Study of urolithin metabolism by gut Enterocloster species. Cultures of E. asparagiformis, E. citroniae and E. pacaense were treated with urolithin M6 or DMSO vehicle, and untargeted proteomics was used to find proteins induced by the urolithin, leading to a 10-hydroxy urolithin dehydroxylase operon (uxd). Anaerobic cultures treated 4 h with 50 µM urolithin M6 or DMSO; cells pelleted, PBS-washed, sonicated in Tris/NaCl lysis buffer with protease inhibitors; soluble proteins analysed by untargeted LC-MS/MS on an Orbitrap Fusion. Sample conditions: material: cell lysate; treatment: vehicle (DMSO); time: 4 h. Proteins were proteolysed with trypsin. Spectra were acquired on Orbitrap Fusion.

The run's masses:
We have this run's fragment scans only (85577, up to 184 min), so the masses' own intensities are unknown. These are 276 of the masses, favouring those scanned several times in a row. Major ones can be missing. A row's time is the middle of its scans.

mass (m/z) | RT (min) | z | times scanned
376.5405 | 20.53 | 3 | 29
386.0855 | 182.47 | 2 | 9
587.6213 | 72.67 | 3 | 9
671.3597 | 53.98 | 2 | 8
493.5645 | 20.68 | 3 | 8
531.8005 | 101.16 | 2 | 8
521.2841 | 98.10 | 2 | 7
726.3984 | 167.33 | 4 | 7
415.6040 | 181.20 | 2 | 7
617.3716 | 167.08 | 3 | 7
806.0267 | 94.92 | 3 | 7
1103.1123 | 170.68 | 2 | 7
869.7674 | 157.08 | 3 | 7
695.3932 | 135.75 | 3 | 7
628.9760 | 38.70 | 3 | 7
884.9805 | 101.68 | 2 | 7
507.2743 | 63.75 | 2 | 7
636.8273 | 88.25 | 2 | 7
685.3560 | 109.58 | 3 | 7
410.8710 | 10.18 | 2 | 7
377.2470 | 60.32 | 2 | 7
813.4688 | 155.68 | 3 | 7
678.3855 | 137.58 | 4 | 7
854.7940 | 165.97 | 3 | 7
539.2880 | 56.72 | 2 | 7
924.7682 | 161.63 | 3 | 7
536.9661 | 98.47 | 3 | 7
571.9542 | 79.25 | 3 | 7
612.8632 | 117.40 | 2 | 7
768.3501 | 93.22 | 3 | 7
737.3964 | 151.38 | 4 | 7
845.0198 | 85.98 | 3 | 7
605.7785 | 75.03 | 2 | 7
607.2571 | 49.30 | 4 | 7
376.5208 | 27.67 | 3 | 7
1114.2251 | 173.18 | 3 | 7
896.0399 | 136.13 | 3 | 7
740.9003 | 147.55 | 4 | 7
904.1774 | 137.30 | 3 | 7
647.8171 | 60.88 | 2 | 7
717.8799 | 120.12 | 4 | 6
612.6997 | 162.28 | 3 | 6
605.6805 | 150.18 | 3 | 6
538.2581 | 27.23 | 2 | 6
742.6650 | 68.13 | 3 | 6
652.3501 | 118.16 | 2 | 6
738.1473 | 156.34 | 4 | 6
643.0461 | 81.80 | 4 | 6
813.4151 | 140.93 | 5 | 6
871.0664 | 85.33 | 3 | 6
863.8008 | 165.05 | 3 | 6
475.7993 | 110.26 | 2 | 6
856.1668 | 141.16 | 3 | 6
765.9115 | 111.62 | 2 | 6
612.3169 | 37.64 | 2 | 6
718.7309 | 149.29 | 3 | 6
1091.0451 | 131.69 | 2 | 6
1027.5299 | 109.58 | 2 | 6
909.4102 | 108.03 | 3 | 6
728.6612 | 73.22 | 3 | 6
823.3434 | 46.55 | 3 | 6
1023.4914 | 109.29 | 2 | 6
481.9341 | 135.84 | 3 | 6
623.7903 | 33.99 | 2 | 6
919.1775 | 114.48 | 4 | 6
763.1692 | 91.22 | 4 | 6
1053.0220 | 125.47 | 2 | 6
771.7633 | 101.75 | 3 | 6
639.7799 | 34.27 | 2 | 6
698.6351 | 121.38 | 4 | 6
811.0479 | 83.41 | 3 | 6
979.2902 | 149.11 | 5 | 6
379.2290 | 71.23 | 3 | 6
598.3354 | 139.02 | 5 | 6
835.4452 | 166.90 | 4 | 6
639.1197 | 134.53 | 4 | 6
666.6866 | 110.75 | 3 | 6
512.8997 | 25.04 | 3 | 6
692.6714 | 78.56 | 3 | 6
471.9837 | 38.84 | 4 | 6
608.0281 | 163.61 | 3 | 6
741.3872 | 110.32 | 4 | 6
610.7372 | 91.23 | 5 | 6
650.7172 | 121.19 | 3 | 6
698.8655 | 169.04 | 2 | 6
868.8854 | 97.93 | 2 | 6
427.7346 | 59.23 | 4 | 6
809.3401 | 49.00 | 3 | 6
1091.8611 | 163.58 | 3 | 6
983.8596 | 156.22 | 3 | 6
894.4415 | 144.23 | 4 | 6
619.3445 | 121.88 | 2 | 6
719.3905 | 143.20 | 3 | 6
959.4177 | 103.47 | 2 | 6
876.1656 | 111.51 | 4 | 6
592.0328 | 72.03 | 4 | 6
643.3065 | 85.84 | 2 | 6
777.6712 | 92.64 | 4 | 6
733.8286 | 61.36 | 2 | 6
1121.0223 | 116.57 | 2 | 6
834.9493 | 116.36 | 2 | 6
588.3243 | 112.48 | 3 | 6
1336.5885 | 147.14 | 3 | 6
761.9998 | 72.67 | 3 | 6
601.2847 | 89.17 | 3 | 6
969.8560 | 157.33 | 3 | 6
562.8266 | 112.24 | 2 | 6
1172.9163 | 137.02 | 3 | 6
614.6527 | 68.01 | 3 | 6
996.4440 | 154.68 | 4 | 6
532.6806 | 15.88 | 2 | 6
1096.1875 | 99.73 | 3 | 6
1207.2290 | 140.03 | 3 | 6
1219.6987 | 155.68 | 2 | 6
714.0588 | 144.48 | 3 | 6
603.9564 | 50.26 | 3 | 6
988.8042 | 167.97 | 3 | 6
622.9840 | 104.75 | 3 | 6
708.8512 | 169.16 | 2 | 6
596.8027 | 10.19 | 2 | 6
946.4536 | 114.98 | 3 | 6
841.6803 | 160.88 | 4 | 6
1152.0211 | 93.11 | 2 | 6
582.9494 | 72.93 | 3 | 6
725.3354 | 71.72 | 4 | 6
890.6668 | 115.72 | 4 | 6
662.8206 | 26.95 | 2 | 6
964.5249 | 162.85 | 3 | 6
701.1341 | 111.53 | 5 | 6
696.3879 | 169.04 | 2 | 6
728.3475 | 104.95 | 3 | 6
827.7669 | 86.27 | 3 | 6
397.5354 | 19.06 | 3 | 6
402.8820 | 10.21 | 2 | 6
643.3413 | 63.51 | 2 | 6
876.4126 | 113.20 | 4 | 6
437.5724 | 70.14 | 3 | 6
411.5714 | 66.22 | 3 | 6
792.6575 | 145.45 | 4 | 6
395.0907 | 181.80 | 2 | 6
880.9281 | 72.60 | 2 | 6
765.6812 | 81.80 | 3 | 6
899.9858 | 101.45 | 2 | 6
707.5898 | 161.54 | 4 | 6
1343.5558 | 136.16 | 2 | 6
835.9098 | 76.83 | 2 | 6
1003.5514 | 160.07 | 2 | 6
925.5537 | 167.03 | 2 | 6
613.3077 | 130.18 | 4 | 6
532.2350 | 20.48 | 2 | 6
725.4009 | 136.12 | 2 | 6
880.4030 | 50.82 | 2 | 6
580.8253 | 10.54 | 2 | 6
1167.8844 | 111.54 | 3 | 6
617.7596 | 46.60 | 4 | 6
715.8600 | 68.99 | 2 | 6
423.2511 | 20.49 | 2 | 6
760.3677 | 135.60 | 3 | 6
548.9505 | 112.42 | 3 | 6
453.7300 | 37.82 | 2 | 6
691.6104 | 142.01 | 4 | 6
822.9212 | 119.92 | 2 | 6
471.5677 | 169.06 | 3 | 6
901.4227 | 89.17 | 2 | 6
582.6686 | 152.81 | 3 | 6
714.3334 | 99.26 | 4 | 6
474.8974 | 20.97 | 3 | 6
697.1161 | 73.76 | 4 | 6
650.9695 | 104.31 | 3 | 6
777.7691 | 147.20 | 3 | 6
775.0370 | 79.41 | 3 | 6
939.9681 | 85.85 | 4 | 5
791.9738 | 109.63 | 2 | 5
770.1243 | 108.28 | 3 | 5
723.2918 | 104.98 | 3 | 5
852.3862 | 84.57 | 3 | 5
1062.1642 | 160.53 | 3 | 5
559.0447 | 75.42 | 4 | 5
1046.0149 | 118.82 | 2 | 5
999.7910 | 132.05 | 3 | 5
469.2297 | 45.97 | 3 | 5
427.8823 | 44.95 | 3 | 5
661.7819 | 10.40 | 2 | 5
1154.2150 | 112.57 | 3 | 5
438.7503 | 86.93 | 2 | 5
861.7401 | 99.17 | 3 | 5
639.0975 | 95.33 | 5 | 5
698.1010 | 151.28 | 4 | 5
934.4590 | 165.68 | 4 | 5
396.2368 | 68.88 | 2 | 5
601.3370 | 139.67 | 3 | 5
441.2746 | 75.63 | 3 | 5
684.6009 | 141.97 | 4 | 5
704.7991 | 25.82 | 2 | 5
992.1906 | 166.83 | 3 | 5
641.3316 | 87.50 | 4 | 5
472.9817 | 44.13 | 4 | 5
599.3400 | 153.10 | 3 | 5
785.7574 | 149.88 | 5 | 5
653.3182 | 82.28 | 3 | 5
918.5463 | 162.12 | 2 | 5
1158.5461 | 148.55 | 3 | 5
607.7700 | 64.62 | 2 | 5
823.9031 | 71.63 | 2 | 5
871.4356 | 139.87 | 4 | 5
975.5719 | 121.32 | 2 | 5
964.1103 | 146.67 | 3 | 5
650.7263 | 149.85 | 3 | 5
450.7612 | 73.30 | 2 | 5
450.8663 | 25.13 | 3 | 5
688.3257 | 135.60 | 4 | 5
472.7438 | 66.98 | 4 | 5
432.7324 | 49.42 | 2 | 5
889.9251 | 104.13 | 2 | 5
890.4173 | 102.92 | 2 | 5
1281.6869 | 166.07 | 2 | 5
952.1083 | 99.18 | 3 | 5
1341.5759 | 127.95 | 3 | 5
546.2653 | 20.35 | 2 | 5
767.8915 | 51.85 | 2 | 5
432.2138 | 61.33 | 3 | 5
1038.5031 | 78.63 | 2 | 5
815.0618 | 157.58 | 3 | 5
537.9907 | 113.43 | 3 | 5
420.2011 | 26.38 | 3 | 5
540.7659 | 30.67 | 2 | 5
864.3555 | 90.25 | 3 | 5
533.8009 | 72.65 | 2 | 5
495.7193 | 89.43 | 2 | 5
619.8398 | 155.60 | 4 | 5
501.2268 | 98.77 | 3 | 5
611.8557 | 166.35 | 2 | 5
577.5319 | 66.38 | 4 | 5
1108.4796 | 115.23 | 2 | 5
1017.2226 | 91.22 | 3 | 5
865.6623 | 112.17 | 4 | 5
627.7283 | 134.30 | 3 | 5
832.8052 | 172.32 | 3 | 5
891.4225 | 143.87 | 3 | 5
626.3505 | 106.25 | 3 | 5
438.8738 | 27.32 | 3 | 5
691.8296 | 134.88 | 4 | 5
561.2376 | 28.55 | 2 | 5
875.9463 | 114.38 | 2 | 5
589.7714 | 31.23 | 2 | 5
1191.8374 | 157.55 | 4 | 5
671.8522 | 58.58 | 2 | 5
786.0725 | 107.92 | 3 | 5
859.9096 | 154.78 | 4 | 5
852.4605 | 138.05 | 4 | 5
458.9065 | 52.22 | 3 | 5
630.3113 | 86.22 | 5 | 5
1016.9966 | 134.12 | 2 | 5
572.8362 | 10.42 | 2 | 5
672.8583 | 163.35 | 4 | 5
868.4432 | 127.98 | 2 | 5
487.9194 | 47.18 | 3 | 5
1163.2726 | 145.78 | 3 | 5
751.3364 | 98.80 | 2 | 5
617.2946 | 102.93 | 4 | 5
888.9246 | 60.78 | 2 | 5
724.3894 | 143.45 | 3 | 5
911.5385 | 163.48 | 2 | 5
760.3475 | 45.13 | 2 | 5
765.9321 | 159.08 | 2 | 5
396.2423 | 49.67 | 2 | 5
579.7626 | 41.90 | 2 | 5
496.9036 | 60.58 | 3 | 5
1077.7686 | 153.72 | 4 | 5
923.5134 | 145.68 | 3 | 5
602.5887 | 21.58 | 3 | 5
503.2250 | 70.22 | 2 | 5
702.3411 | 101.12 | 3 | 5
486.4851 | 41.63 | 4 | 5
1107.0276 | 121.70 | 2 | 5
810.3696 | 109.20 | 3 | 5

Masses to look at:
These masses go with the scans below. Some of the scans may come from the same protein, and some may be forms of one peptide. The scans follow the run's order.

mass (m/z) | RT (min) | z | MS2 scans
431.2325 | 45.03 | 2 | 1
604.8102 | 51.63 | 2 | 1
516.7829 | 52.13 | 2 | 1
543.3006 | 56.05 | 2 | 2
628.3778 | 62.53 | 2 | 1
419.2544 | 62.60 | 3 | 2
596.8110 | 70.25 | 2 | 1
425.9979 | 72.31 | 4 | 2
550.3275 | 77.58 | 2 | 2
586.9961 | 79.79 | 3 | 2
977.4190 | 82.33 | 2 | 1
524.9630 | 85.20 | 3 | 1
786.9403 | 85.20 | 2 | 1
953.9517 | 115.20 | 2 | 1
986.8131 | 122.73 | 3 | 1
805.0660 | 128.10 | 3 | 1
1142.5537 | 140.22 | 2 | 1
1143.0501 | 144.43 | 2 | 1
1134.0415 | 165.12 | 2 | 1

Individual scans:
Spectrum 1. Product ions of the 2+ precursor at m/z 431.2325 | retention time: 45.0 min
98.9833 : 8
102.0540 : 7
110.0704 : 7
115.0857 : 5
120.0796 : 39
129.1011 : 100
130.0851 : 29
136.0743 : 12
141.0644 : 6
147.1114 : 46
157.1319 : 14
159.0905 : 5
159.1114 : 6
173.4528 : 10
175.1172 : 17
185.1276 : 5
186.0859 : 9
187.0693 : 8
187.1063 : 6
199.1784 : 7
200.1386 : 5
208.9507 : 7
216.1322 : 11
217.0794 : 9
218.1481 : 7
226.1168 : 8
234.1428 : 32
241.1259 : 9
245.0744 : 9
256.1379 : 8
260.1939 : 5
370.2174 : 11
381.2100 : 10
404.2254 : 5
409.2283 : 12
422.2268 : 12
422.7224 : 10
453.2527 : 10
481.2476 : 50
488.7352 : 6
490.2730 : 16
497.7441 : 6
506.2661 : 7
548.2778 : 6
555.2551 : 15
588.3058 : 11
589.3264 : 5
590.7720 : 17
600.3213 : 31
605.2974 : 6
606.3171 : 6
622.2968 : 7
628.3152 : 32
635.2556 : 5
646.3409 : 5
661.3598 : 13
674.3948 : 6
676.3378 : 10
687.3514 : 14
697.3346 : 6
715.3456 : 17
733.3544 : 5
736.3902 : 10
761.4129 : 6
Fragment assignments:
ion	m/z
F immonium	120.0796
y1-H2O+	129.1011
y1-NH3+	130.0851
y1+	147.1114
y2-H2O+	216.1322
y2+	234.1428
b4++	241.1259
b2+	256.1379
y3+	381.2100
precursor-H2O++	422.2268
a4+	453.2527
b4+	481.2476
y5-H2O+	588.3058
a5+	600.3213
y5+	606.3171
b5+	628.3152
a6+	687.3514
b6-H2O+	697.3346
b6+	715.3456
Putative peptide: (fo)-RAPQFSK
Reliability: 0.80
Alternatives: another sequence or form (0.20)

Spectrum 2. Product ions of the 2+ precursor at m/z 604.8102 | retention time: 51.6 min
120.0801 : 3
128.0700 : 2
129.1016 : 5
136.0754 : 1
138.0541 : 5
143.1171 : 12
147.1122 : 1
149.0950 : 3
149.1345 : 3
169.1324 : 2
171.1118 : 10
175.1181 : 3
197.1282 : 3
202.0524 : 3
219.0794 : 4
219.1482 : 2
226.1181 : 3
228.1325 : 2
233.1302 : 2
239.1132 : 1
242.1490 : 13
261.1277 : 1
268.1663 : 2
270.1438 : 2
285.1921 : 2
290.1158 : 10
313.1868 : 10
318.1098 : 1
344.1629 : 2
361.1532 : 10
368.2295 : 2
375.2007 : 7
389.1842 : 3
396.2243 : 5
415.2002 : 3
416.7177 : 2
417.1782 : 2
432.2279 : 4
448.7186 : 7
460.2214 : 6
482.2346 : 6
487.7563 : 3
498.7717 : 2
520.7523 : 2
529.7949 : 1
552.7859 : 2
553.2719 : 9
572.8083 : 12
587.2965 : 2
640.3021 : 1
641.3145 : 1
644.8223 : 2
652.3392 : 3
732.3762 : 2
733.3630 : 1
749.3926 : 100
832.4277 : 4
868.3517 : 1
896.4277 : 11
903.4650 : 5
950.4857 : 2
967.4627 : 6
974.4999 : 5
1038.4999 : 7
Fragment assignments:
ion	m/z
Y immonium	136.0754
a2+	143.1171
internal PV-CO	169.1324
b2+	171.1118
y1+	175.1181
internal PV	197.1282
internal AM(ox)	219.0794
internal VAG	228.1325
b3+	242.1490
internal PVA	268.1663
a4+	285.1921
internal AAM(ox)	290.1158
b4+	313.1868
internal M(ox)PV	344.1629
y7++	375.2007
internal VAAM(ox)	389.1842
b5-CH4SO+	396.2243
internal AM(ox)PV	415.2002
y8-CH4SO++	416.7177
a5+	432.2279
y8++	448.7186
b5+	460.2214
y4+	482.2346
y5+	553.2719
precursor-CH4SO++	572.8083
y6+	652.3392
y7+	749.3926
y8-CH4SO+	832.4277
y8+	896.4277
y9-CH4SO+	903.4650
y9+	967.4627
y10-CH4SO+	974.4999
y10+	1038.4999
Putative peptide: AVAAM(ox)PVAGSYR
Reliability: 0.99

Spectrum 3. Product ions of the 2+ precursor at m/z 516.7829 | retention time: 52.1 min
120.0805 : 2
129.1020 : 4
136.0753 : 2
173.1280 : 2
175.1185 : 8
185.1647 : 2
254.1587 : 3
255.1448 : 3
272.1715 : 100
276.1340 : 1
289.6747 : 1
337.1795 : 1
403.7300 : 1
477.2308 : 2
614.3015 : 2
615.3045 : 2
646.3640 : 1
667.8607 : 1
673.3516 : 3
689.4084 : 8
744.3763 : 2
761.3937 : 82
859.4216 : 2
Fragment assignments:
ion	m/z
F immonium	120.0805
y1+	175.1185
y2-H2O+	254.1587
y2-NH3+	255.1448
y2+	272.1715
b3+	276.1340
b6+	646.3640
b7+	761.3937
Putative peptide: AGFLTRDPR
Reliability: 0.99

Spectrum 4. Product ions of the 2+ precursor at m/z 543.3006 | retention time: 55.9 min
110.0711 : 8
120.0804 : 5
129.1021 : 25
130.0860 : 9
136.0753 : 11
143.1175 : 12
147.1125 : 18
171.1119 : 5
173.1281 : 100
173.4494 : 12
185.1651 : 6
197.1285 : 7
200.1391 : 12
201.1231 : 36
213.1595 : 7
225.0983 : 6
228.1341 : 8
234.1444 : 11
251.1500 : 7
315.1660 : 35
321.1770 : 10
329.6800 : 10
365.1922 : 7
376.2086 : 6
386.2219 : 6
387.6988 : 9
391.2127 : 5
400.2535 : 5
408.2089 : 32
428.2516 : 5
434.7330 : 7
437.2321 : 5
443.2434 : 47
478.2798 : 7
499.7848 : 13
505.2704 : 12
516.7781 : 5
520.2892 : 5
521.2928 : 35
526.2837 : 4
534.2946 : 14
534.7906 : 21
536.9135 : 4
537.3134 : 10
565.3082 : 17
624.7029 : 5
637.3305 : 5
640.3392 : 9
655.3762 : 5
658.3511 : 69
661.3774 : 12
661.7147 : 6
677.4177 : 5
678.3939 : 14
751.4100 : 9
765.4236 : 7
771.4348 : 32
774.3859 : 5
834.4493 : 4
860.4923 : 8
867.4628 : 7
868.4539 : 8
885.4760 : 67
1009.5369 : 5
Fragment assignments:
ion	m/z
H immonium	110.0711
y1-H2O+	129.1021
y1-NH3+	130.0860
y1+	147.1125
a2+	173.1281
internal LN-CO	200.1391
b2+	201.1231
internal LN	228.1341
y2+	234.1444
internal LH	251.1500
b3+	315.1660
y3+	321.1770
y6++	329.6800
internal NLH	365.1922
y7++	386.2219
a4+	400.2535
y4+	408.2089
b4+	428.2516
y8-NH3++	434.7330
y8++	443.2434
internal LNLH	478.2798
y9++	499.7848
y5+	521.2928
precursor-H2O++	534.2946
precursor-NH3++	534.7906
a5+	537.3134
b5+	565.3082
y6-H2O+	640.3392
y6+	658.3511
b6+	678.3939
b7+	765.4236
y7+	771.4348
b8-H2O+	834.4493
y8-H2O+	867.4628
y8-NH3+	868.4539
y8+	885.4760
Putative peptide: SLNLHLSSSK
Reliability: 0.99

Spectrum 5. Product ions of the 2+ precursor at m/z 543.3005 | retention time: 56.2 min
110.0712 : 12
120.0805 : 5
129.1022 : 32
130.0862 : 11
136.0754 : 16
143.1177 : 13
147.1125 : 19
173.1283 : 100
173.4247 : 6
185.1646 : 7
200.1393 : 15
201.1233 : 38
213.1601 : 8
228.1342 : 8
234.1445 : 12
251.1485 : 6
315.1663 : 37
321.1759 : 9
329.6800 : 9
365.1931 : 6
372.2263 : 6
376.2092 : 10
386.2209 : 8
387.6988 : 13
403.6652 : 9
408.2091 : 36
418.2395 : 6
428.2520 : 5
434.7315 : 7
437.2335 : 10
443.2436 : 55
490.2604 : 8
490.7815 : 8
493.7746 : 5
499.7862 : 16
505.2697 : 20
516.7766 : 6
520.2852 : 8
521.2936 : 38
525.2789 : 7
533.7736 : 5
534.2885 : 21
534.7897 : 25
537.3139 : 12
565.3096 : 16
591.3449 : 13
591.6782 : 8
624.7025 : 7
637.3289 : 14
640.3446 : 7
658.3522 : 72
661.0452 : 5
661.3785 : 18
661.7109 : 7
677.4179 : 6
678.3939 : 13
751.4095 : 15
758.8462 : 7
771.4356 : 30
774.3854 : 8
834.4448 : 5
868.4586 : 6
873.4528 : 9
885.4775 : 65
Same precursor as scan 4 and at about the same time. The peaks in common include scan 4's y5+, y6+, y6++, y7+, y7++, y8+, y8++ and y9++.
Fragment assignments:
ion	m/z
H immonium	110.0712
y1-H2O+	129.1022
y1-NH3+	130.0862
y1+	147.1125
a2+	173.1283
internal LN-CO	200.1393
b2+	201.1233
internal LN	228.1342
y2+	234.1445
internal LH	251.1485
b3+	315.1663
y3+	321.1759
y6++	329.6800
internal NLH	365.1931
y7++	386.2209
y4+	408.2091
b4+	428.2520
y8-NH3++	434.7315
y8++	443.2436
y9-H2O++	490.7815
y9++	499.7862
y5+	521.2936
precursor-NH3++	534.7897
a5+	537.3139
b5+	565.3096
y6-H2O+	640.3446
y6+	658.3522
b6+	678.3939
y7+	771.4356
b8-H2O+	834.4448
y8-NH3+	868.4586
y8+	885.4775
Putative peptide: SLNLHLSSSK
Reliability: 0.99

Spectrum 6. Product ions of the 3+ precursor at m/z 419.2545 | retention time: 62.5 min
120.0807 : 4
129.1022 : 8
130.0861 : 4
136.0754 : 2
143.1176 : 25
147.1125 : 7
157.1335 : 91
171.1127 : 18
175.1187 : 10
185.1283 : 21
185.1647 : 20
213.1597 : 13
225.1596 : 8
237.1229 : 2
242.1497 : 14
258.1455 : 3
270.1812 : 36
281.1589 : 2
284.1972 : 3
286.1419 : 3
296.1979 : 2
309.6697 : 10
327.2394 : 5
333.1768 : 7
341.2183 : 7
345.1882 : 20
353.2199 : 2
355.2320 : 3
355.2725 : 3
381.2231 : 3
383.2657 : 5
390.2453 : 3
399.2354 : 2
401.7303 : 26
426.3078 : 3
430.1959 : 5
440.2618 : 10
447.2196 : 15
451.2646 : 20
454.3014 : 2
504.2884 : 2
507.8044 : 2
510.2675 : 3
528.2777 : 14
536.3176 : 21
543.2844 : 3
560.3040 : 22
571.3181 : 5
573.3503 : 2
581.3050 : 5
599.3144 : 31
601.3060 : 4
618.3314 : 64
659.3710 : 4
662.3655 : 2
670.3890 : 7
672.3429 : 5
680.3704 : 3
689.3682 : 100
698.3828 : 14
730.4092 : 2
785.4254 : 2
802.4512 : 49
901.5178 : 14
Fragment assignments:
ion	m/z
internal IG-CO	143.1176
a2+	157.1335
internal IG	171.1127
y1+	175.1187
b2+	185.1283
internal IV-CO	185.1647
internal IV	213.1597
b3+	242.1497
internal GIV	270.1812
y5++	281.1589
internal IGI	284.1972
y6++	309.6697
a4+	327.2394
internal VLAG	341.2183
y7++	345.1882
b4+	355.2320
internal IGIV	383.2657
y3+	390.2453
y8++	401.7303
a5+	426.3078
y9++	451.2646
b5+	454.3014
y4+	504.2884
y10++	507.8044
y11++	536.3176
y6-NH3+	601.3060
y6+	618.3314
y7-NH3+	672.3429
y7+	689.3682
y8-NH3+	785.4254
y8+	802.4512
y9+	901.5178
Putative peptide: AIGIVLAGGNSKR
Reliability: 0.99
Another precursor seems to contribute: ERLEAVLNGEK, charge 3, m/z 419.90; its peaks: y1+ 147.1125, y3+ 333.1768, b3+ 399.2354, y4+ 447.2196, b4+ 528.2777, y5+ 560.3040, b5+ 599.3144, y6+ 659.3710, b6+ 698.3828, y7+ 730.4092

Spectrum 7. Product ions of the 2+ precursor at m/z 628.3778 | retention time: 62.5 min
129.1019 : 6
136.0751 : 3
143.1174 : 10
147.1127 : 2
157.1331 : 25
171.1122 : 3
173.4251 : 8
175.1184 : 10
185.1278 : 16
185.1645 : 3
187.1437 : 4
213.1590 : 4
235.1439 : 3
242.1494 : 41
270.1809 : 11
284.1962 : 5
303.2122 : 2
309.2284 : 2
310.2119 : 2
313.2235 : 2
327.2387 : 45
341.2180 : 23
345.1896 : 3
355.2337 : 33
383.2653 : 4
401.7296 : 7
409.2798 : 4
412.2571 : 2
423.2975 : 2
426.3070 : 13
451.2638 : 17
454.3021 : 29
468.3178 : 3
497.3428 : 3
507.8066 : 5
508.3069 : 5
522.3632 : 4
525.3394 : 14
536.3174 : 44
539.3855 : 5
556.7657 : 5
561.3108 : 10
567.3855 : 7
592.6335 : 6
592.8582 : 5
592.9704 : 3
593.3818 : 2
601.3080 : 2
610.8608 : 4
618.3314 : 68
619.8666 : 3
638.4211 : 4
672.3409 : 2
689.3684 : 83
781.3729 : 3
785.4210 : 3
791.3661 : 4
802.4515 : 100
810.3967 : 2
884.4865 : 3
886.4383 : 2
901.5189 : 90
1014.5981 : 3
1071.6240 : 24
The same neutral mass as scan 6, at another charge and at about the same time. Shared peaks include scan 6's y7+, y7++, y8+, y8++, y9+, y9++, y10++ and y11++.
Fragment assignments:
ion	m/z
internal IG-CO	143.1174
a2+	157.1331
internal IG	171.1122
y1+	175.1184
b2+	185.1278
internal IV-CO	185.1645
internal IV	213.1590
b3+	242.1494
internal GIV	270.1809
internal IGI	284.1962
y2+	303.2122
a4+	327.2387
internal VLAG	341.2180
y7++	345.1896
b4+	355.2337
internal IGIV	383.2653
y8++	401.7296
a5+	426.3070
y9++	451.2638
b5+	454.3021
y10++	507.8066
y10++ isotope	508.3069
y11++	536.3174
y5+	561.3108
b6+	567.3855
y12++	592.8582
y6-NH3+	601.3080
y6+	618.3314
precursor-NH3++	619.8666
b7+	638.4211
y7-NH3+	672.3409
y7+	689.3684
y8-NH3+	785.4210
y8+	802.4515
y9-NH3+	884.4865
y9+	901.5189
y10+	1014.5981
y11+	1071.6240
Putative peptide: AIGIVLAGGNSKR
Reliability: 0.99

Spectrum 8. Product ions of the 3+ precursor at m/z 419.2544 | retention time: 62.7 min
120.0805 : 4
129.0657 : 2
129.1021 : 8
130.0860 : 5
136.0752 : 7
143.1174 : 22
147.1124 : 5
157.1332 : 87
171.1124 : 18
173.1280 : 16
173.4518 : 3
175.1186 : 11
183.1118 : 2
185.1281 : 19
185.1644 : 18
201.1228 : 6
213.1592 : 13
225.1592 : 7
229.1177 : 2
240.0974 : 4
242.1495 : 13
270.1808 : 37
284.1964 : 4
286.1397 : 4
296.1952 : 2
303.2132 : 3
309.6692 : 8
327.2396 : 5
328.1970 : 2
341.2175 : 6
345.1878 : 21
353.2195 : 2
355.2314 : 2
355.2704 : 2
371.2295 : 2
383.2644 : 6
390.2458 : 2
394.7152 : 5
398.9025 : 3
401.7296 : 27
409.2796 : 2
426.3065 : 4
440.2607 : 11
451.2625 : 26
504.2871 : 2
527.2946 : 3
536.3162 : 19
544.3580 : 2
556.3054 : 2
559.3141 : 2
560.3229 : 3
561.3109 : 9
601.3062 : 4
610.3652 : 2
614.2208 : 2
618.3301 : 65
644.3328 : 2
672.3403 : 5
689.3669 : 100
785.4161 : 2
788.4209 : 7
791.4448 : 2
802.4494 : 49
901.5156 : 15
The same precursor as scan 6 and at about the same time. Shared peaks include scan 6's y6++, y7+, y7++, y8+, y8++, y9+, y9++ and y11++.
Fragment assignments:
ion	m/z
internal AG	129.0657
internal IG-CO	143.1174
a2+	157.1332
internal IG	171.1124
y1+	175.1186
b2+	185.1281
internal IV-CO	185.1644
internal IV	213.1592
b3+	242.1495
internal GIV	270.1808
internal IGI	284.1964
y2+	303.2132
y6++	309.6692
a4+	327.2396
internal VLAG	341.2175
y7++	345.1878
b4+	355.2314
internal IGIV	383.2644
y3+	390.2458
y8++	401.7296
y9++	451.2625
y4+	504.2871
y11++	536.3162
y5+	561.3109
y6-NH3+	601.3062
y6+	618.3301
y7-NH3+	672.3403
y7+	689.3669
y8+	802.4494
y9+	901.5156
Putative peptide: AIGIVLAGGNSKR
Reliability: 0.99

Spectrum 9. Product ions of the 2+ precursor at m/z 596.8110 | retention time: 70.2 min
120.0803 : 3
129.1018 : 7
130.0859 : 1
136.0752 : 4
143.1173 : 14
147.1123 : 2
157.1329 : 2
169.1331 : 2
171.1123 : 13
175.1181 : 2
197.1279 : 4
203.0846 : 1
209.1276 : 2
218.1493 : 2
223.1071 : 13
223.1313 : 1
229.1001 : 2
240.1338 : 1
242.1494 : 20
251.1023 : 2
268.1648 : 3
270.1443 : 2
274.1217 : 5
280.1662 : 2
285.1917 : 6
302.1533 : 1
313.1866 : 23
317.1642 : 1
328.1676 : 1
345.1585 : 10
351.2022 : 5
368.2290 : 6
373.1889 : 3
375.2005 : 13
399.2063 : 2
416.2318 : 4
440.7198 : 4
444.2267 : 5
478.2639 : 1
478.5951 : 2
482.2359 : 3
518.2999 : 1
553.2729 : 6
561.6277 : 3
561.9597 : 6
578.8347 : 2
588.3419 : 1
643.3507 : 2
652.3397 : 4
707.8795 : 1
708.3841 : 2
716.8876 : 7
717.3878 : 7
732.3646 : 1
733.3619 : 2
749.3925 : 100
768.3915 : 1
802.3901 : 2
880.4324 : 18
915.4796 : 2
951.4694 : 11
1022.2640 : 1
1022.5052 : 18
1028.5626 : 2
Relative to scan 2, the neutral mass is about 16.00 Da lighter. Recurring here: that scan's b3+, b4+, y1+, y4+, y5+, y6+, y7+ and y7++. Moved by the same mass, divided by the ion's charge: scan 2's b5+ to 444.2267, y8+ to 880.4324, y8++ to 440.7198, y9+ to 951.4694, y10+ to 1022.5052.
Fragment assignments:
ion	m/z
Y immonium	136.0752
a2+	143.1173
internal PV-CO	169.1331
b2+	171.1123
y1+	175.1181
internal PV	197.1279
internal AM	203.0846
internal SY-CO	223.1071
internal MP	229.1001
b3+	242.1494
internal SY	251.1023
internal PVA	268.1648
internal AAM	274.1217
a4+	285.1917
b4+	313.1866
internal MPV	328.1676
internal VAAM	373.1889
y7++	375.2005
internal AMPV	399.2063
a5+	416.2318
y8++	440.7198
b5+	444.2267
y4+	482.2359
y5+	553.2729
y6+	652.3397
y7-NH3+	732.3646
y7+	749.3925
y8+	880.4324
y9+	951.4694
y10+	1022.5052
Putative peptide: AVAAMPVAGSYR
Reliability: 0.99

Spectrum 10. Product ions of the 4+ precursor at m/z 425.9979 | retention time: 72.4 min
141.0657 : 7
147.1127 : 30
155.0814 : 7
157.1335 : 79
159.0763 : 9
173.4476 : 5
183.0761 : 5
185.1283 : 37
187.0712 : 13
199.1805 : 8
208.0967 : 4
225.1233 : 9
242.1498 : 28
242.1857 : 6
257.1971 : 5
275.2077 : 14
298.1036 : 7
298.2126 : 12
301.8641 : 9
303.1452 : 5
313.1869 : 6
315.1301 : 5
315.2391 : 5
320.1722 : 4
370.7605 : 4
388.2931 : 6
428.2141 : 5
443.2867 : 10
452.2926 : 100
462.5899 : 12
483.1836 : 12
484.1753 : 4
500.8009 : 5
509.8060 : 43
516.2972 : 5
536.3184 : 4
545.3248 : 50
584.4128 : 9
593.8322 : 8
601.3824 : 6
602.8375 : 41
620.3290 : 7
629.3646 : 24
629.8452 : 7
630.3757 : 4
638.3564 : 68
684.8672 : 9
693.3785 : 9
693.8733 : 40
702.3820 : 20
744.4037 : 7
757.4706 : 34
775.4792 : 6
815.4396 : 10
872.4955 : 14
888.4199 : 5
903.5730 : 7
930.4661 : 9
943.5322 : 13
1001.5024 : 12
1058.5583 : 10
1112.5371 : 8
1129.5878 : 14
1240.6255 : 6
Fragment assignments:
ion	m/z
y1+	147.1127
a2+	157.1335
internal AD-CO	159.0763
b2+	185.1283
internal AD	187.0712
internal LQ	242.1498
internal LK	242.1857
y2-H2O+	257.1971
y2+	275.2077
b3+	298.2126
y7+++	301.8641
internal LQA	313.1869
internal QAD	315.1301
internal YR	320.1722
y6++	370.7605
y3+	388.2931
internal LQAD	428.2141
y7++	452.2926
y8-H2O++	500.8009
y8++	509.8060
y9-H2O++	536.3184
y9++	545.3248
y5+	584.4128
y10-H2O++	593.8322
y10++	602.8375
y11-NH3++	629.8452
y11++	638.3564
y12-H2O++	693.3785
y12-NH3++	693.8733
y12++	702.3820
y7+	903.5730
Putative peptide: ALLQADADYRPVLKK
Reliability: 0.99

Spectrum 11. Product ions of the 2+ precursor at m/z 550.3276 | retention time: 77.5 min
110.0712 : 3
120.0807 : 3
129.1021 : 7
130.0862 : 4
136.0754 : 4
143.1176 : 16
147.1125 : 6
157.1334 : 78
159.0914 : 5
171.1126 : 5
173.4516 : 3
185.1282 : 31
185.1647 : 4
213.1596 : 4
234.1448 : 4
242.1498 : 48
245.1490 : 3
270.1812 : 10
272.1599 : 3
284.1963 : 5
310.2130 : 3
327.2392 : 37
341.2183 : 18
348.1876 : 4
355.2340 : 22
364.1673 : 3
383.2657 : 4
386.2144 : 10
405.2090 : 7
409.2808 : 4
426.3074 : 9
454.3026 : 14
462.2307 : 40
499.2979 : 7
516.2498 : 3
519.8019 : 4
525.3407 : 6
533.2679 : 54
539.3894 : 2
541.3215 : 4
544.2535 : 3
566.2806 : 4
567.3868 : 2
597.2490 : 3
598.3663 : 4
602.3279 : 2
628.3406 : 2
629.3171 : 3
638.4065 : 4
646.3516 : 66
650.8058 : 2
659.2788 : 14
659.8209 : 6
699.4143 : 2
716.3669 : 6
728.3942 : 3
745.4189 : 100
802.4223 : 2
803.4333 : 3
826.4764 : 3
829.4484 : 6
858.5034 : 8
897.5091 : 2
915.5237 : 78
Against scan 7, this peptide measures about 156.10 Da lighter. The peaks in common include that scan's b2+, b3+, b4+, b5+ and b6+. Shifted by that mass: that scan's y2+ to 147.1125 (y1+ here), y5+ to 405.2090 (y4+ here), y6+ to 462.2307 (y5+ here), y7+ to 533.2679 (y6+ here), y8+ to 646.3516 (y7+ here).
Fragment assignments:
ion	m/z
y1-H2O+	129.1021
y1-NH3+	130.0862
internal IG-CO	143.1176
y1+	147.1125
a2+	157.1334
internal IG	171.1126
b2+	185.1282
internal IV-CO	185.1647
internal IV	213.1596
y2+	234.1448
b3+	242.1498
internal GIV	270.1812
internal IGI	284.1963
a4+	327.2392
internal VLAG	341.2183
y3+	348.1876
b4+	355.2340
internal IGIV	383.2657
y4+	405.2090
a5+	426.3074
b5+	454.3026
y5+	462.2307
y6+	533.2679
a6+	539.3894
precursor-H2O++	541.3215
b6+	567.3868
y7-H2O+	628.3406
y7+	646.3516
y8-NH3+	728.3942
y8+	745.4189
y9+	858.5034
y10-H2O+	897.5091
y10+	915.5237
Putative peptide: AIGIVLAGGNSK
Reliability: 0.99

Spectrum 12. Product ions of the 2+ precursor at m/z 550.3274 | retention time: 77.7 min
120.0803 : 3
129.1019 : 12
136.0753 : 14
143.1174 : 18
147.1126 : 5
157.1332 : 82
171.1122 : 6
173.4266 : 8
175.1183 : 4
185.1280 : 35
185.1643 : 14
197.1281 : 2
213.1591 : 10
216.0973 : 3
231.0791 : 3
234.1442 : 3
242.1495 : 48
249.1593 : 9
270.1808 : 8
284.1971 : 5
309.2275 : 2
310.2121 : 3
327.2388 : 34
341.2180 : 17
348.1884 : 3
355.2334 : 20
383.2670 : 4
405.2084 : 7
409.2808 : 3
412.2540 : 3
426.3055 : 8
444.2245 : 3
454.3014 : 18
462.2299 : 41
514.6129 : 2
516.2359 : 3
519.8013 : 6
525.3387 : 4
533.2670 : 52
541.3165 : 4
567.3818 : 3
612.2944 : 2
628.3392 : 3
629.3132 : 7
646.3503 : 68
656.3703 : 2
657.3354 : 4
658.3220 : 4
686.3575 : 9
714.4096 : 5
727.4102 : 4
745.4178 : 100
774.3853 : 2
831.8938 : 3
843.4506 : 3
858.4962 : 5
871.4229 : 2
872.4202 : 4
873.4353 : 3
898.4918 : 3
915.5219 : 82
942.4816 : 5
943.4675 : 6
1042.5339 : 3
Same precursor as scan 11 and at about the same time. Shared peaks include that scan's y3+, y4+, y5+, y6+, y7+, y8+, y9+ and y10+.
Fragment assignments:
ion	m/z
y1-H2O+	129.1019
internal IG-CO	143.1174
y1+	147.1126
a2+	157.1332
internal IG	171.1122
b2+	185.1280
internal IV-CO	185.1643
internal IV	213.1591
y2+	234.1442
b3+	242.1495
internal GIV	270.1808
internal IGI	284.1971
a4+	327.2388
internal VLAG	341.2180
y3+	348.1884
b4+	355.2334
internal IGIV	383.2670
y4+	405.2084
a5+	426.3055
b5+	454.3014
y5+	462.2299
y6-NH3+	516.2359
y6+	533.2670
precursor-H2O++	541.3165
b6+	567.3818
y7-H2O+	628.3392
y7+	646.3503
y8-H2O+	727.4102
y8+	745.4178
y9+	858.4962
y10-NH3+	898.4918
y10+	915.5219
Putative peptide: AIGIVLAGGNSK
Reliability: 0.99

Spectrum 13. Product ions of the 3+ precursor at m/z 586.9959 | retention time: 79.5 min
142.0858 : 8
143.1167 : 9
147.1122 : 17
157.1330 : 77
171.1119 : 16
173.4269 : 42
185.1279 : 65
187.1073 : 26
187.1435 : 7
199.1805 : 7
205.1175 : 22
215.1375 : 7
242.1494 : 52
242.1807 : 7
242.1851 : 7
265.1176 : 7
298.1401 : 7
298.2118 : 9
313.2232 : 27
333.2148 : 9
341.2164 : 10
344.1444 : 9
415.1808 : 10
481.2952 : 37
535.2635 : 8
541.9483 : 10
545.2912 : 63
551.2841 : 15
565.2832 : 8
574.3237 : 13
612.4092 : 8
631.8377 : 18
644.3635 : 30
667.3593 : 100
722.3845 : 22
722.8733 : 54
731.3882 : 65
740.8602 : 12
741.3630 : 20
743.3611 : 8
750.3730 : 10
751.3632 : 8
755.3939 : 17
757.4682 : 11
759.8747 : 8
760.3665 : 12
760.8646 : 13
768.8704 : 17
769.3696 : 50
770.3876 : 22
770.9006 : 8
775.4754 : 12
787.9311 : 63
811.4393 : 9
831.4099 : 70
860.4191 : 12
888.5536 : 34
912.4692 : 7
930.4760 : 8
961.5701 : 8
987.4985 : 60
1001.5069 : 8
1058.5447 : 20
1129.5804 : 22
Against scan 10, the neutral mass is about 58.00 Da heavier. Shared peaks include that scan's b2+ and b3+. Moved by the same mass, divided by the ion's charge: that scan's y1+ to 205.1175, y2+ to 333.2148, y7+ to 961.5701, y7++ to 481.2952, y9++ to 574.3237.
Fragment assignments:
ion	m/z
a2+	157.1330
b2+	185.1279
y1-H2O+	187.1073
y1+	205.1175
y3-NH3++	215.1375
b3+	298.2118
y2+	333.2148
y7++	481.2952
y9++	574.3237
y10++	631.8377
y11++	667.3593
y12-H2O++	722.3845
y12-NH3++	722.8733
y12++	731.3882
y13++	787.9311
y7+	961.5701
Putative peptide: ALLQADADYRPVLKK(cm)
Reliability: 0.65
Alternatives: ALLQADADYRPVLK(cm)K (0.05); another sequence or form (0.30)
The site of the modification is ambiguous.

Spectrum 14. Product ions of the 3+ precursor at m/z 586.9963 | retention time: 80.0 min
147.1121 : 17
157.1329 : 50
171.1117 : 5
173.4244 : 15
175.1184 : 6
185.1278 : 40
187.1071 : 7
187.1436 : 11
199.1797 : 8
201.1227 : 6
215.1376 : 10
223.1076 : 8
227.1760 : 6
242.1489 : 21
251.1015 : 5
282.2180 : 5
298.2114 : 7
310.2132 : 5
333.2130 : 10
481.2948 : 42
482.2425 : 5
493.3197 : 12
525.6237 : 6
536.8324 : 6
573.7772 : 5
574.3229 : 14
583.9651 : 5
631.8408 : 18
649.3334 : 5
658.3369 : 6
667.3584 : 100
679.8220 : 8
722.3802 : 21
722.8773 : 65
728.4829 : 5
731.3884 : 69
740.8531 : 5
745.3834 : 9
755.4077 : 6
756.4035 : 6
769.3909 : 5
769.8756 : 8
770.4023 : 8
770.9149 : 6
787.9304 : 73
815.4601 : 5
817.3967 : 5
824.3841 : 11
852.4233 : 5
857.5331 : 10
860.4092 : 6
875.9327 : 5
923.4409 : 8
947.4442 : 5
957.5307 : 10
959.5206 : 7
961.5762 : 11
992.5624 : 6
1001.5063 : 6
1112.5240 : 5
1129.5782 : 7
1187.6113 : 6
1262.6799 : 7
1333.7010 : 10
Compared with scan 10, this peptide measures about 58.00 Da heavier. The peaks in common include that scan's b2+, b3+ and y1+. Shifted by that mass, divided by the ion's charge: that scan's y2+ to 333.2130, y7+ to 961.5762, y7++ to 481.2948, y9++ to 574.3229, y10++ to 631.8408.
Fragment assignments:
ion	m/z
y1+	147.1121
a2+	157.1329
b2+	185.1278
internal LL-CO	199.1797
y3-NH3++	215.1376
internal LL	227.1760
internal LQ	242.1489
b3+	298.2114
internal PVL	310.2132
y2+	333.2130
y7++	481.2948
y13+++	525.6237
y9++	574.3229
y10++	631.8408
y11++	667.3584
y12-H2O++	722.3802
y12-NH3++	722.8773
y12++	731.3884
y13++	787.9304
y7+	961.5762
y10+	1262.6799
y11+	1333.7010
Putative peptide: ALLQADADYRPVLK(cm)K
Reliability: 0.70
Alternatives: another sequence or form (0.30)

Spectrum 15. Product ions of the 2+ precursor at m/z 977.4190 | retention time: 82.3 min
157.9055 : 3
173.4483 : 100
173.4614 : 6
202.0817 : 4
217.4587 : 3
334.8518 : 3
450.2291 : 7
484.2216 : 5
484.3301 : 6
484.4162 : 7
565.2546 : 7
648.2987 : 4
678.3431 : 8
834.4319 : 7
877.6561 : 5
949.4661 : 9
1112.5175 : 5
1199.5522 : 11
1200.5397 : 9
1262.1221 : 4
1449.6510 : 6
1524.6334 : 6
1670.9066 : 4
Fragment assignments:
ion	m/z
b2+	202.0817
y4+	450.2291
y5+	565.2546
y6+	678.3431
y8+	834.4319
y9+	949.4661
y10+	1112.5175
y11+	1199.5522
y13+	1449.6510
Putative peptide: NSSSESYSYDGVLDTSSR
Reliability: 0.99

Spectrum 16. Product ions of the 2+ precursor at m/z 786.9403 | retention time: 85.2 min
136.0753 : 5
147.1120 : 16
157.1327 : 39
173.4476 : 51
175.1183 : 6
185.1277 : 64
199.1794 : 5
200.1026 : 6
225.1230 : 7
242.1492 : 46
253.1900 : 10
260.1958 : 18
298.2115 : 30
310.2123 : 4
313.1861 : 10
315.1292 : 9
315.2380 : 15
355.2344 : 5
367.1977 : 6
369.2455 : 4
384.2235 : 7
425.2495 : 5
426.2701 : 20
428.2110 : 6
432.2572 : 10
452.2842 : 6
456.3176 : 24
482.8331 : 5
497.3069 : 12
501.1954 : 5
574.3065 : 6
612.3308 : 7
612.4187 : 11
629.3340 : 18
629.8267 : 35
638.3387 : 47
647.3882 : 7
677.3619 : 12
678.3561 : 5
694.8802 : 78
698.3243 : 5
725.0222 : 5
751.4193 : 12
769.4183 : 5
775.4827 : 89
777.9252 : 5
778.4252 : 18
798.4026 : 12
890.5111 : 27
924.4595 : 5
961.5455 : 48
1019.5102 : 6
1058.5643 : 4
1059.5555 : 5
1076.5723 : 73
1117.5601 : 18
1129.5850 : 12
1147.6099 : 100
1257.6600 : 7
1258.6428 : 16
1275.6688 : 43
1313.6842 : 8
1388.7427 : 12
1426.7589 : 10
Compared with scan 10, the neutral mass is about 128.10 Da lighter. Shared peaks include that scan's b2+, b3+ and y1+. Moved by the same mass, divided by the ion's charge: scan 10's y3+ to 260.1958 (y2+ here), y5+ to 456.3176 (y4+ here), y7+ to 775.4827 (y6+ here), y11++ to 574.3065 (y10++ here), y12++ to 638.3387 (y11++ here).
Fragment assignments:
ion	m/z
Y immonium	136.0753
y1+	147.1120
a2+	157.1327
b2+	185.1277
internal QA	200.1026
internal LQ	242.1492
y2+	260.1958
b3+	298.2115
internal PVL	310.2123
internal LQA	313.1861
internal QAD	315.1292
internal LLQ	355.2344
b4+	426.2701
internal LQAD	428.2110
y4+	456.3176
b5+	497.3069
y10++	574.3065
b6+	612.3308
y5+	612.4187
y11-H2O++	629.3340
y11-NH3++	629.8267
y11++	638.3387
y12++	694.8802
y13++	751.4193
y6+	775.4827
precursor-H2O++	777.9252
precursor-NH3++	778.4252
b8+	798.4026
y7+	890.5111
y8+	961.5455
y9-H2O+	1058.5643
y9-NH3+	1059.5555
y9+	1076.5723
b10+	1117.5601
y10-H2O+	1129.5850
y10+	1147.6099
y11-H2O+	1257.6600
y11-NH3+	1258.6428
y11+	1275.6688
b12+	1313.6842
y12+	1388.7427
b13+	1426.7589
Putative peptide: ALLQADADYRPVLK
Reliability: 0.99

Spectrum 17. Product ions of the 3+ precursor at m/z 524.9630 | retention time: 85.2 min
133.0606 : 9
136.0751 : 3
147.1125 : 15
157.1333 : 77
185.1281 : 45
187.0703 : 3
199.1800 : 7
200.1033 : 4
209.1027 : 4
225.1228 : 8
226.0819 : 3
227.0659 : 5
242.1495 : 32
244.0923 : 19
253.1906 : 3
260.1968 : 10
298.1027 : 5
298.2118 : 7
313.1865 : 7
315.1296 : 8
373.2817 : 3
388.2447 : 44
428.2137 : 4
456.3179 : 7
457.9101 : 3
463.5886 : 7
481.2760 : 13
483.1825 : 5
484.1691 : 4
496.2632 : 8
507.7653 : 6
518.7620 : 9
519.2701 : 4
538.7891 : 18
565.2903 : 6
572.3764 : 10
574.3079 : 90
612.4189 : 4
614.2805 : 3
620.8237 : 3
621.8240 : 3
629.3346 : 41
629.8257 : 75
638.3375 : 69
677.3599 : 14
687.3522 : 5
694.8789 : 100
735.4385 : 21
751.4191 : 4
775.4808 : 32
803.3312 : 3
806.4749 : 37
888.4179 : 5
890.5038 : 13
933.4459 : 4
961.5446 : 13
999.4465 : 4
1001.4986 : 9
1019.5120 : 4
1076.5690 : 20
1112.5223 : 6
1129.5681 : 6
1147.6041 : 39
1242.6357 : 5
The same neutral mass as scan 16, at another charge and at about the same time. Shared peaks include that scan's y7+, y8+, y9+, y10+, y10++, y11++, y12++ and y13++.
Fragment assignments:
ion	m/z
Y immonium	136.0751
y1+	147.1125
a2+	157.1333
b2+	185.1281
internal AD	187.0703
internal QA	200.1033
internal LQ	242.1495
y2+	260.1968
b3+	298.2118
internal LQA	313.1865
y6++	388.2447
internal LQAD	428.2137
y4+	456.3179
y12+++	463.5886
y8++	481.2760
y9++	538.7891
y10++	574.3079
y5+	612.4189
y11-H2O++	629.3346
y11-NH3++	629.8257
y11++	638.3375
y12++	694.8789
y13++	751.4191
y6+	775.4808
y7+	890.5038
y8+	961.5446
y9+	1076.5690
y10+	1147.6041
Putative peptide: ALLQADADYRPVLK
Reliability: 0.99
Another precursor seems to contribute: DQAYAQLLK, charge 2, m/z 525.29; its peaks: b2+ 244.0923, b3+ 315.1296, y3+ 373.2817, y5+ 572.3764, y6+ 735.4385, y7+ 806.4749

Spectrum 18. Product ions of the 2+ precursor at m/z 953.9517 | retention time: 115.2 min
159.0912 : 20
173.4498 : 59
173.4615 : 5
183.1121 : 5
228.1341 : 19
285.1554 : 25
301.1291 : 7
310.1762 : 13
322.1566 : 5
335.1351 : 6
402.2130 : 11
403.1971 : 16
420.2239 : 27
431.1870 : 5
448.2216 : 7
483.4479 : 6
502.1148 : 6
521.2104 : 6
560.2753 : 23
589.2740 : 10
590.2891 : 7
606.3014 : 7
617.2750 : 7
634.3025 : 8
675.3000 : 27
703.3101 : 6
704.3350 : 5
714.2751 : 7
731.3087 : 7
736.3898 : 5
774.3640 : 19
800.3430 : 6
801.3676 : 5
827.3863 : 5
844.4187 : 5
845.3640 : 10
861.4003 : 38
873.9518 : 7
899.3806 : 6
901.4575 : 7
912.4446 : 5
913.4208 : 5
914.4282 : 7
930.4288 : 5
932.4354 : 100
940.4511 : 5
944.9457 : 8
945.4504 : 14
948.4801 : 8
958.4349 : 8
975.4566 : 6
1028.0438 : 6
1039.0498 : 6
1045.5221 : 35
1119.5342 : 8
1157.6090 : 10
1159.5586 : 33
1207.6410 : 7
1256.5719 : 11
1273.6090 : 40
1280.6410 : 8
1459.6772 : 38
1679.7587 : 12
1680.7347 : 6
Fragment assignments:
ion	m/z
W immonium	159.0912
b2+	228.1341
b3+	285.1554
internal WN	301.1291
y2+	310.1762
internal NGY	335.1351
a4+	420.2239
b4-NH3+	431.1870
b4+	448.2216
internal NGYW	521.2104
y4+	560.2753
a5+	606.3014
b5-NH3+	617.2750
b5+	634.3025
y5+	675.3000
b6-NH3+	731.3087
y6+	774.3640
b7-NH3+	845.3640
y7+	861.4003
y8-H2O+	914.4282
y8+	932.4354
precursor-H2O++	944.9457
precursor-NH3++	945.4504
b8-NH3+	958.4349
b8+	975.4566
y9+	1045.5221
y10+	1159.5586
y11-NH3+	1256.5719
y11+	1273.6090
y12+	1459.6772
y14+	1679.7587
Putative peptide: LNGYWNNIASVDSYYK
Reliability: 0.99

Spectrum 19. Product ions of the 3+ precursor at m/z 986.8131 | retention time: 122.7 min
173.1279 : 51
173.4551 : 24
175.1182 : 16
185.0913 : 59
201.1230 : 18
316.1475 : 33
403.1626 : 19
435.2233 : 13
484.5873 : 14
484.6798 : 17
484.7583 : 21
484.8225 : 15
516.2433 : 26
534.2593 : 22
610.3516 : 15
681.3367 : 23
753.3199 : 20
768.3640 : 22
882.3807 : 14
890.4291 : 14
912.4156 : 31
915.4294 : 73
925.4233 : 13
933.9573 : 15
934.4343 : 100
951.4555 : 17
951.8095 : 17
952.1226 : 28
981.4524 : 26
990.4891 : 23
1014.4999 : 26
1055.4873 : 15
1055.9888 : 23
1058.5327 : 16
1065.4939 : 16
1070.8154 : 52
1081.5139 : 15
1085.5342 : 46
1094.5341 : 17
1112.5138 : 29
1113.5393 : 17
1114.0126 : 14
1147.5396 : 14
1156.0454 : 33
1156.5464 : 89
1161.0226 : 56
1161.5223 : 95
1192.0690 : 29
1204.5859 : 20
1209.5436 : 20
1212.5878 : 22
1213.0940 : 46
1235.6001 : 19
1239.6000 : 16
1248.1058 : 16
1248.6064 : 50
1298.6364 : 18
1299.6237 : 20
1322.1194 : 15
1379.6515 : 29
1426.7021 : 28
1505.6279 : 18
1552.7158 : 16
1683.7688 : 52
Fragment assignments:
ion	m/z
a2+	173.1279
y1+	175.1182
b2+	201.1230
b3+	316.1475
b5-H2O+	516.2433
b5+	534.2593
y6+	768.3640
y7+	915.4294
y8+	1014.4999
y9+	1085.5342
y20-NH3++	1147.5396
y20++	1156.0454
y20++ isotope	1156.5464
y21++	1212.5878
y21++ isotope	1213.0940
y22-NH3++	1239.6000
y22++	1248.1058
y22++ isotope	1248.6064
y11+	1298.6364
y12+	1426.7021
Putative peptide: SIDFALSNMTNSHIQNVAVFTQYNSR at M+1
Reliability: 0.95

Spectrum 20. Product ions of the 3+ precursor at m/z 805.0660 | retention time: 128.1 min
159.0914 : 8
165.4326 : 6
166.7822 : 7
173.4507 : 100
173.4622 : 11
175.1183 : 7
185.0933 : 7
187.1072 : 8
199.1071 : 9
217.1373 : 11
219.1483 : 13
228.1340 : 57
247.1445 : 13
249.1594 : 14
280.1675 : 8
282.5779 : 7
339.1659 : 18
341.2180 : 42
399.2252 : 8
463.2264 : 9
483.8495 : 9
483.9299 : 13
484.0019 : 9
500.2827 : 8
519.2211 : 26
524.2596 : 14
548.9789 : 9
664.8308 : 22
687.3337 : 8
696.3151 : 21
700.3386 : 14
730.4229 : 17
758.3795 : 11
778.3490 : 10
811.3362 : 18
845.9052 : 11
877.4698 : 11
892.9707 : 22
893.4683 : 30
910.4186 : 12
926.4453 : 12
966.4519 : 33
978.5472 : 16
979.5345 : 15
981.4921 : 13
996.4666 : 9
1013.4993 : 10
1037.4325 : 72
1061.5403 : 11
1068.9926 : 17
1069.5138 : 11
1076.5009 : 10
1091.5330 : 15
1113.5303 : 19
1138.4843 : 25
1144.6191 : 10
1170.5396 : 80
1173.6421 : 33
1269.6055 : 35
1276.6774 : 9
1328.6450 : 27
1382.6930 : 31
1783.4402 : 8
Fragment assignments:
ion	m/z
W immonium	159.0914
y1+	175.1183
internal GGL	228.1340
internal TPSI	399.2252
y8++	519.2211
y3+	524.2596
y5+	696.3151
b7+	730.4229
y6+	811.3362
b9+	978.5472
y17-NH3++	1013.4993
y8+	1037.4325
y9+	1138.4843
b11-H2O+	1144.6191
Putative peptide: KQGGLFVFTPSITPEN(deam)GDWYR
Reliability: 0.90

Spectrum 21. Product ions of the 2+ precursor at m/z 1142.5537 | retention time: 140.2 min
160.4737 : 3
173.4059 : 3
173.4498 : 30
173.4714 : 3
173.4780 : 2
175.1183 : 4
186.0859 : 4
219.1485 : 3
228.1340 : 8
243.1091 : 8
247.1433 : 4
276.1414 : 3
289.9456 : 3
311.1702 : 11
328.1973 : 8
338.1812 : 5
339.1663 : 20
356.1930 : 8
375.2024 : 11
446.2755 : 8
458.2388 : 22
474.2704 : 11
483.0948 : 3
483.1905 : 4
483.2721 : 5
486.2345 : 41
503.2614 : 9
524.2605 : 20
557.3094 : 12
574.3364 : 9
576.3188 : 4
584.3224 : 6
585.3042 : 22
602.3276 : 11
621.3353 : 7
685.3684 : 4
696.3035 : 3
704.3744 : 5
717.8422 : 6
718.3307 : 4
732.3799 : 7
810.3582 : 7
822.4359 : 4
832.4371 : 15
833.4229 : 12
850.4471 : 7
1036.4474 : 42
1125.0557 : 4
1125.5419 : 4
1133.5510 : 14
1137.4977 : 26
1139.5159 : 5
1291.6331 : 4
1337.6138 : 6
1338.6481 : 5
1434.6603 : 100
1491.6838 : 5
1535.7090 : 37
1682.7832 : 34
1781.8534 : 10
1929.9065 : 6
Against scan 20, this peptide measures about 129.08 Da lighter. Shared peaks include scan 20's y1+, y3+ and y5+.
Fragment assignments:
ion	m/z
y1+	175.1183
b2+	186.0859
internal FV-CO	219.1485
internal GGL	228.1340
b3+	243.1091
internal FV	247.1433
a4+	328.1973
y2+	338.1812
b4-NH3+	339.1663
b4+	356.1930
internal GGLF	375.2024
b5-NH3+	486.2345
b5+	503.2614
y3+	524.2605
a6+	574.3364
b6-H2O+	584.3224
b6-NH3+	585.3042
b6+	602.3276
y5+	696.3035
y12++	717.8422
b7-NH3+	732.3799
y6+	810.3582
b8-H2O+	832.4371
b8-NH3+	833.4229
b8+	850.4471
y8+	1036.4474
precursor-H2O++	1133.5510
y9+	1137.4977
y11+	1337.6138
y12+	1434.6603
y13+	1535.7090
y14+	1682.7832
y15+	1781.8534
b18-NH3+	1929.9065
Putative peptide: QGGLFVFTPSITPENGDWYR
Reliability: 0.99

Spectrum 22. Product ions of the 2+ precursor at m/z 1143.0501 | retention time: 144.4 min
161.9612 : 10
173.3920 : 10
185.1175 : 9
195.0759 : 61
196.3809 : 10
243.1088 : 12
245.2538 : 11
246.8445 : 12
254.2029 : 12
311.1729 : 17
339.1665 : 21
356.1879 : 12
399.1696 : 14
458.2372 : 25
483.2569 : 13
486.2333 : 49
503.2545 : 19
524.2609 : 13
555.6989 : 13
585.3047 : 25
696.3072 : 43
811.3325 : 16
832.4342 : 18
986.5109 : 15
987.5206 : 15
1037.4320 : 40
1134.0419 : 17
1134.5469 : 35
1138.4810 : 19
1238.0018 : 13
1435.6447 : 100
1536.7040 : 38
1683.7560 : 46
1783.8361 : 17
Against scan 21, this peptide measures about 0.99 Da heavier. Recurring here: scan 21's b3+, b4+, b5+, y3+ and y5+. Shifted by that mass: that scan's y6+ to 811.3325, y8+ to 1037.4320, y9+ to 1138.4810, y12+ to 1435.6447, y13+ to 1536.7040.
Fragment assignments:
ion	m/z
b3+	243.1088
b4-NH3+	339.1665
b4+	356.1879
b5-NH3+	486.2333
b5+	503.2545
y3+	524.2609
b6-NH3+	585.3047
y5+	696.3072
y6+	811.3325
b8-H2O+	832.4342
y8+	1037.4320
precursor-H2O++	1134.0419
precursor-NH3++	1134.5469
y9+	1138.4810
y12+	1435.6447
y13+	1536.7040
y14+	1683.7560
Putative peptide: QGGLFVFTPSITPEN(deam)GDWYR
Reliability: 0.99

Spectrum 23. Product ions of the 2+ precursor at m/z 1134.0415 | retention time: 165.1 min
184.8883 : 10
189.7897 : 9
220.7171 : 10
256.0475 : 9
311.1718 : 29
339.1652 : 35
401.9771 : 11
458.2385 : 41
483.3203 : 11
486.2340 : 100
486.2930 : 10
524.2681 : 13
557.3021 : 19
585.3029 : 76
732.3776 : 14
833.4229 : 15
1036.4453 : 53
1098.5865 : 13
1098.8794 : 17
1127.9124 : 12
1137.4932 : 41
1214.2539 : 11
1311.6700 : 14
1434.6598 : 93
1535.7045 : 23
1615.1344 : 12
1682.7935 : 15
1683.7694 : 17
Compared with scan 21, the neutral mass is about 17.02 Da lighter. The peaks in common include that scan's y3+, y8+, y9+, y12+, y13+ and y14+. Moved by the same mass: scan 21's b4+ to 339.1652, b5+ to 486.2340, b6+ to 585.3029, b8+ to 833.4229.
Fragment assignments:
ion	m/z
a4+	311.1718
b4+	339.1652
a5+	458.2385
b5+	486.2340
y3+	524.2681
b6+	585.3029
b7+	732.3776
b8+	833.4229
y8+	1036.4453
y9+	1137.4932
b13-NH3+	1311.6700
y12+	1434.6598
y13+	1535.7045
y14+	1682.7935
Putative peptide: (pyro)-QGGLFVFTPSITPENGDWYR
Reliability: 0.90

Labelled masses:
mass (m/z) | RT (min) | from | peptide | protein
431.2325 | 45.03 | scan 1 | (fo)-RAPQFSK (uncertain) | rpsI, if the peptide is right
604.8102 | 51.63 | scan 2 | AVAAM(ox)PVAGSYR | glgD
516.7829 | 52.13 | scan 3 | AGFLTRDPR | rpsI
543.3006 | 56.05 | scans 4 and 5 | SLNLHLSSSK | glgD
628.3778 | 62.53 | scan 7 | AIGIVLAGGNSKR | glgD
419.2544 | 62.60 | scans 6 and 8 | AIGIVLAGGNSKR | glgD
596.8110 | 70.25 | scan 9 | AVAAMPVAGSYR | glgD
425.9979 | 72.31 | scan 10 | ALLQADADYRPVLKK | rpsI
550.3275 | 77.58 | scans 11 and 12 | AIGIVLAGGNSK | glgD
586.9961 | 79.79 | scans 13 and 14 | ALLQADADYRPVLK(cm)K (uncertain) | rpsI, if the peptide is right
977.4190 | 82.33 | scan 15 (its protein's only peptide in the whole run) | NSSSESYSYDGVLDTSSR | SIMPL domain-containing protein (A0ABV1D613) (rests on one peptide)
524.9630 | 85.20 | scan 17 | ALLQADADYRPVLK | rpsI
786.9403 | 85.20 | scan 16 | ALLQADADYRPVLK | rpsI
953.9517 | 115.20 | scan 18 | LNGYWNNIASVDSYYK | a variant or close relative of glgD
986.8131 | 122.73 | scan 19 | SIDFALSNMTNSHIQNVAVFTQYNSR at M+1 | glgD
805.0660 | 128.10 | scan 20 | KQGGLFVFTPSITPEN(deam)GDWYR | glgD
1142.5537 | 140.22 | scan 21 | QGGLFVFTPSITPENGDWYR | glgD
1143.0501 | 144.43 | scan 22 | QGGLFVFTPSITPEN(deam)GDWYR | glgD
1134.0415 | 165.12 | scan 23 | (pyro)-QGGLFVFTPSITPENGDWYR | glgD

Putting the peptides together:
- Scans 2, 4, 5, 6, 7, 8, 9, 11, 12, 18, 19, 20, 21, 22 and 23: 8 peptides of Glucose-1-phosphate adenylyltransferase (glgD, A0A3E2VR19, Enterocloster citroniae) or of its close relatives.
- Scans 3, 10, 16 and 17: 3 peptides of Small ribosomal subunit protein uS9 (rpsI, A0A3E2V909, Enterocloster citroniae). These scans cover residues 86-109 of its 130 residues. Scans 1, 13 and 14 may belong here too.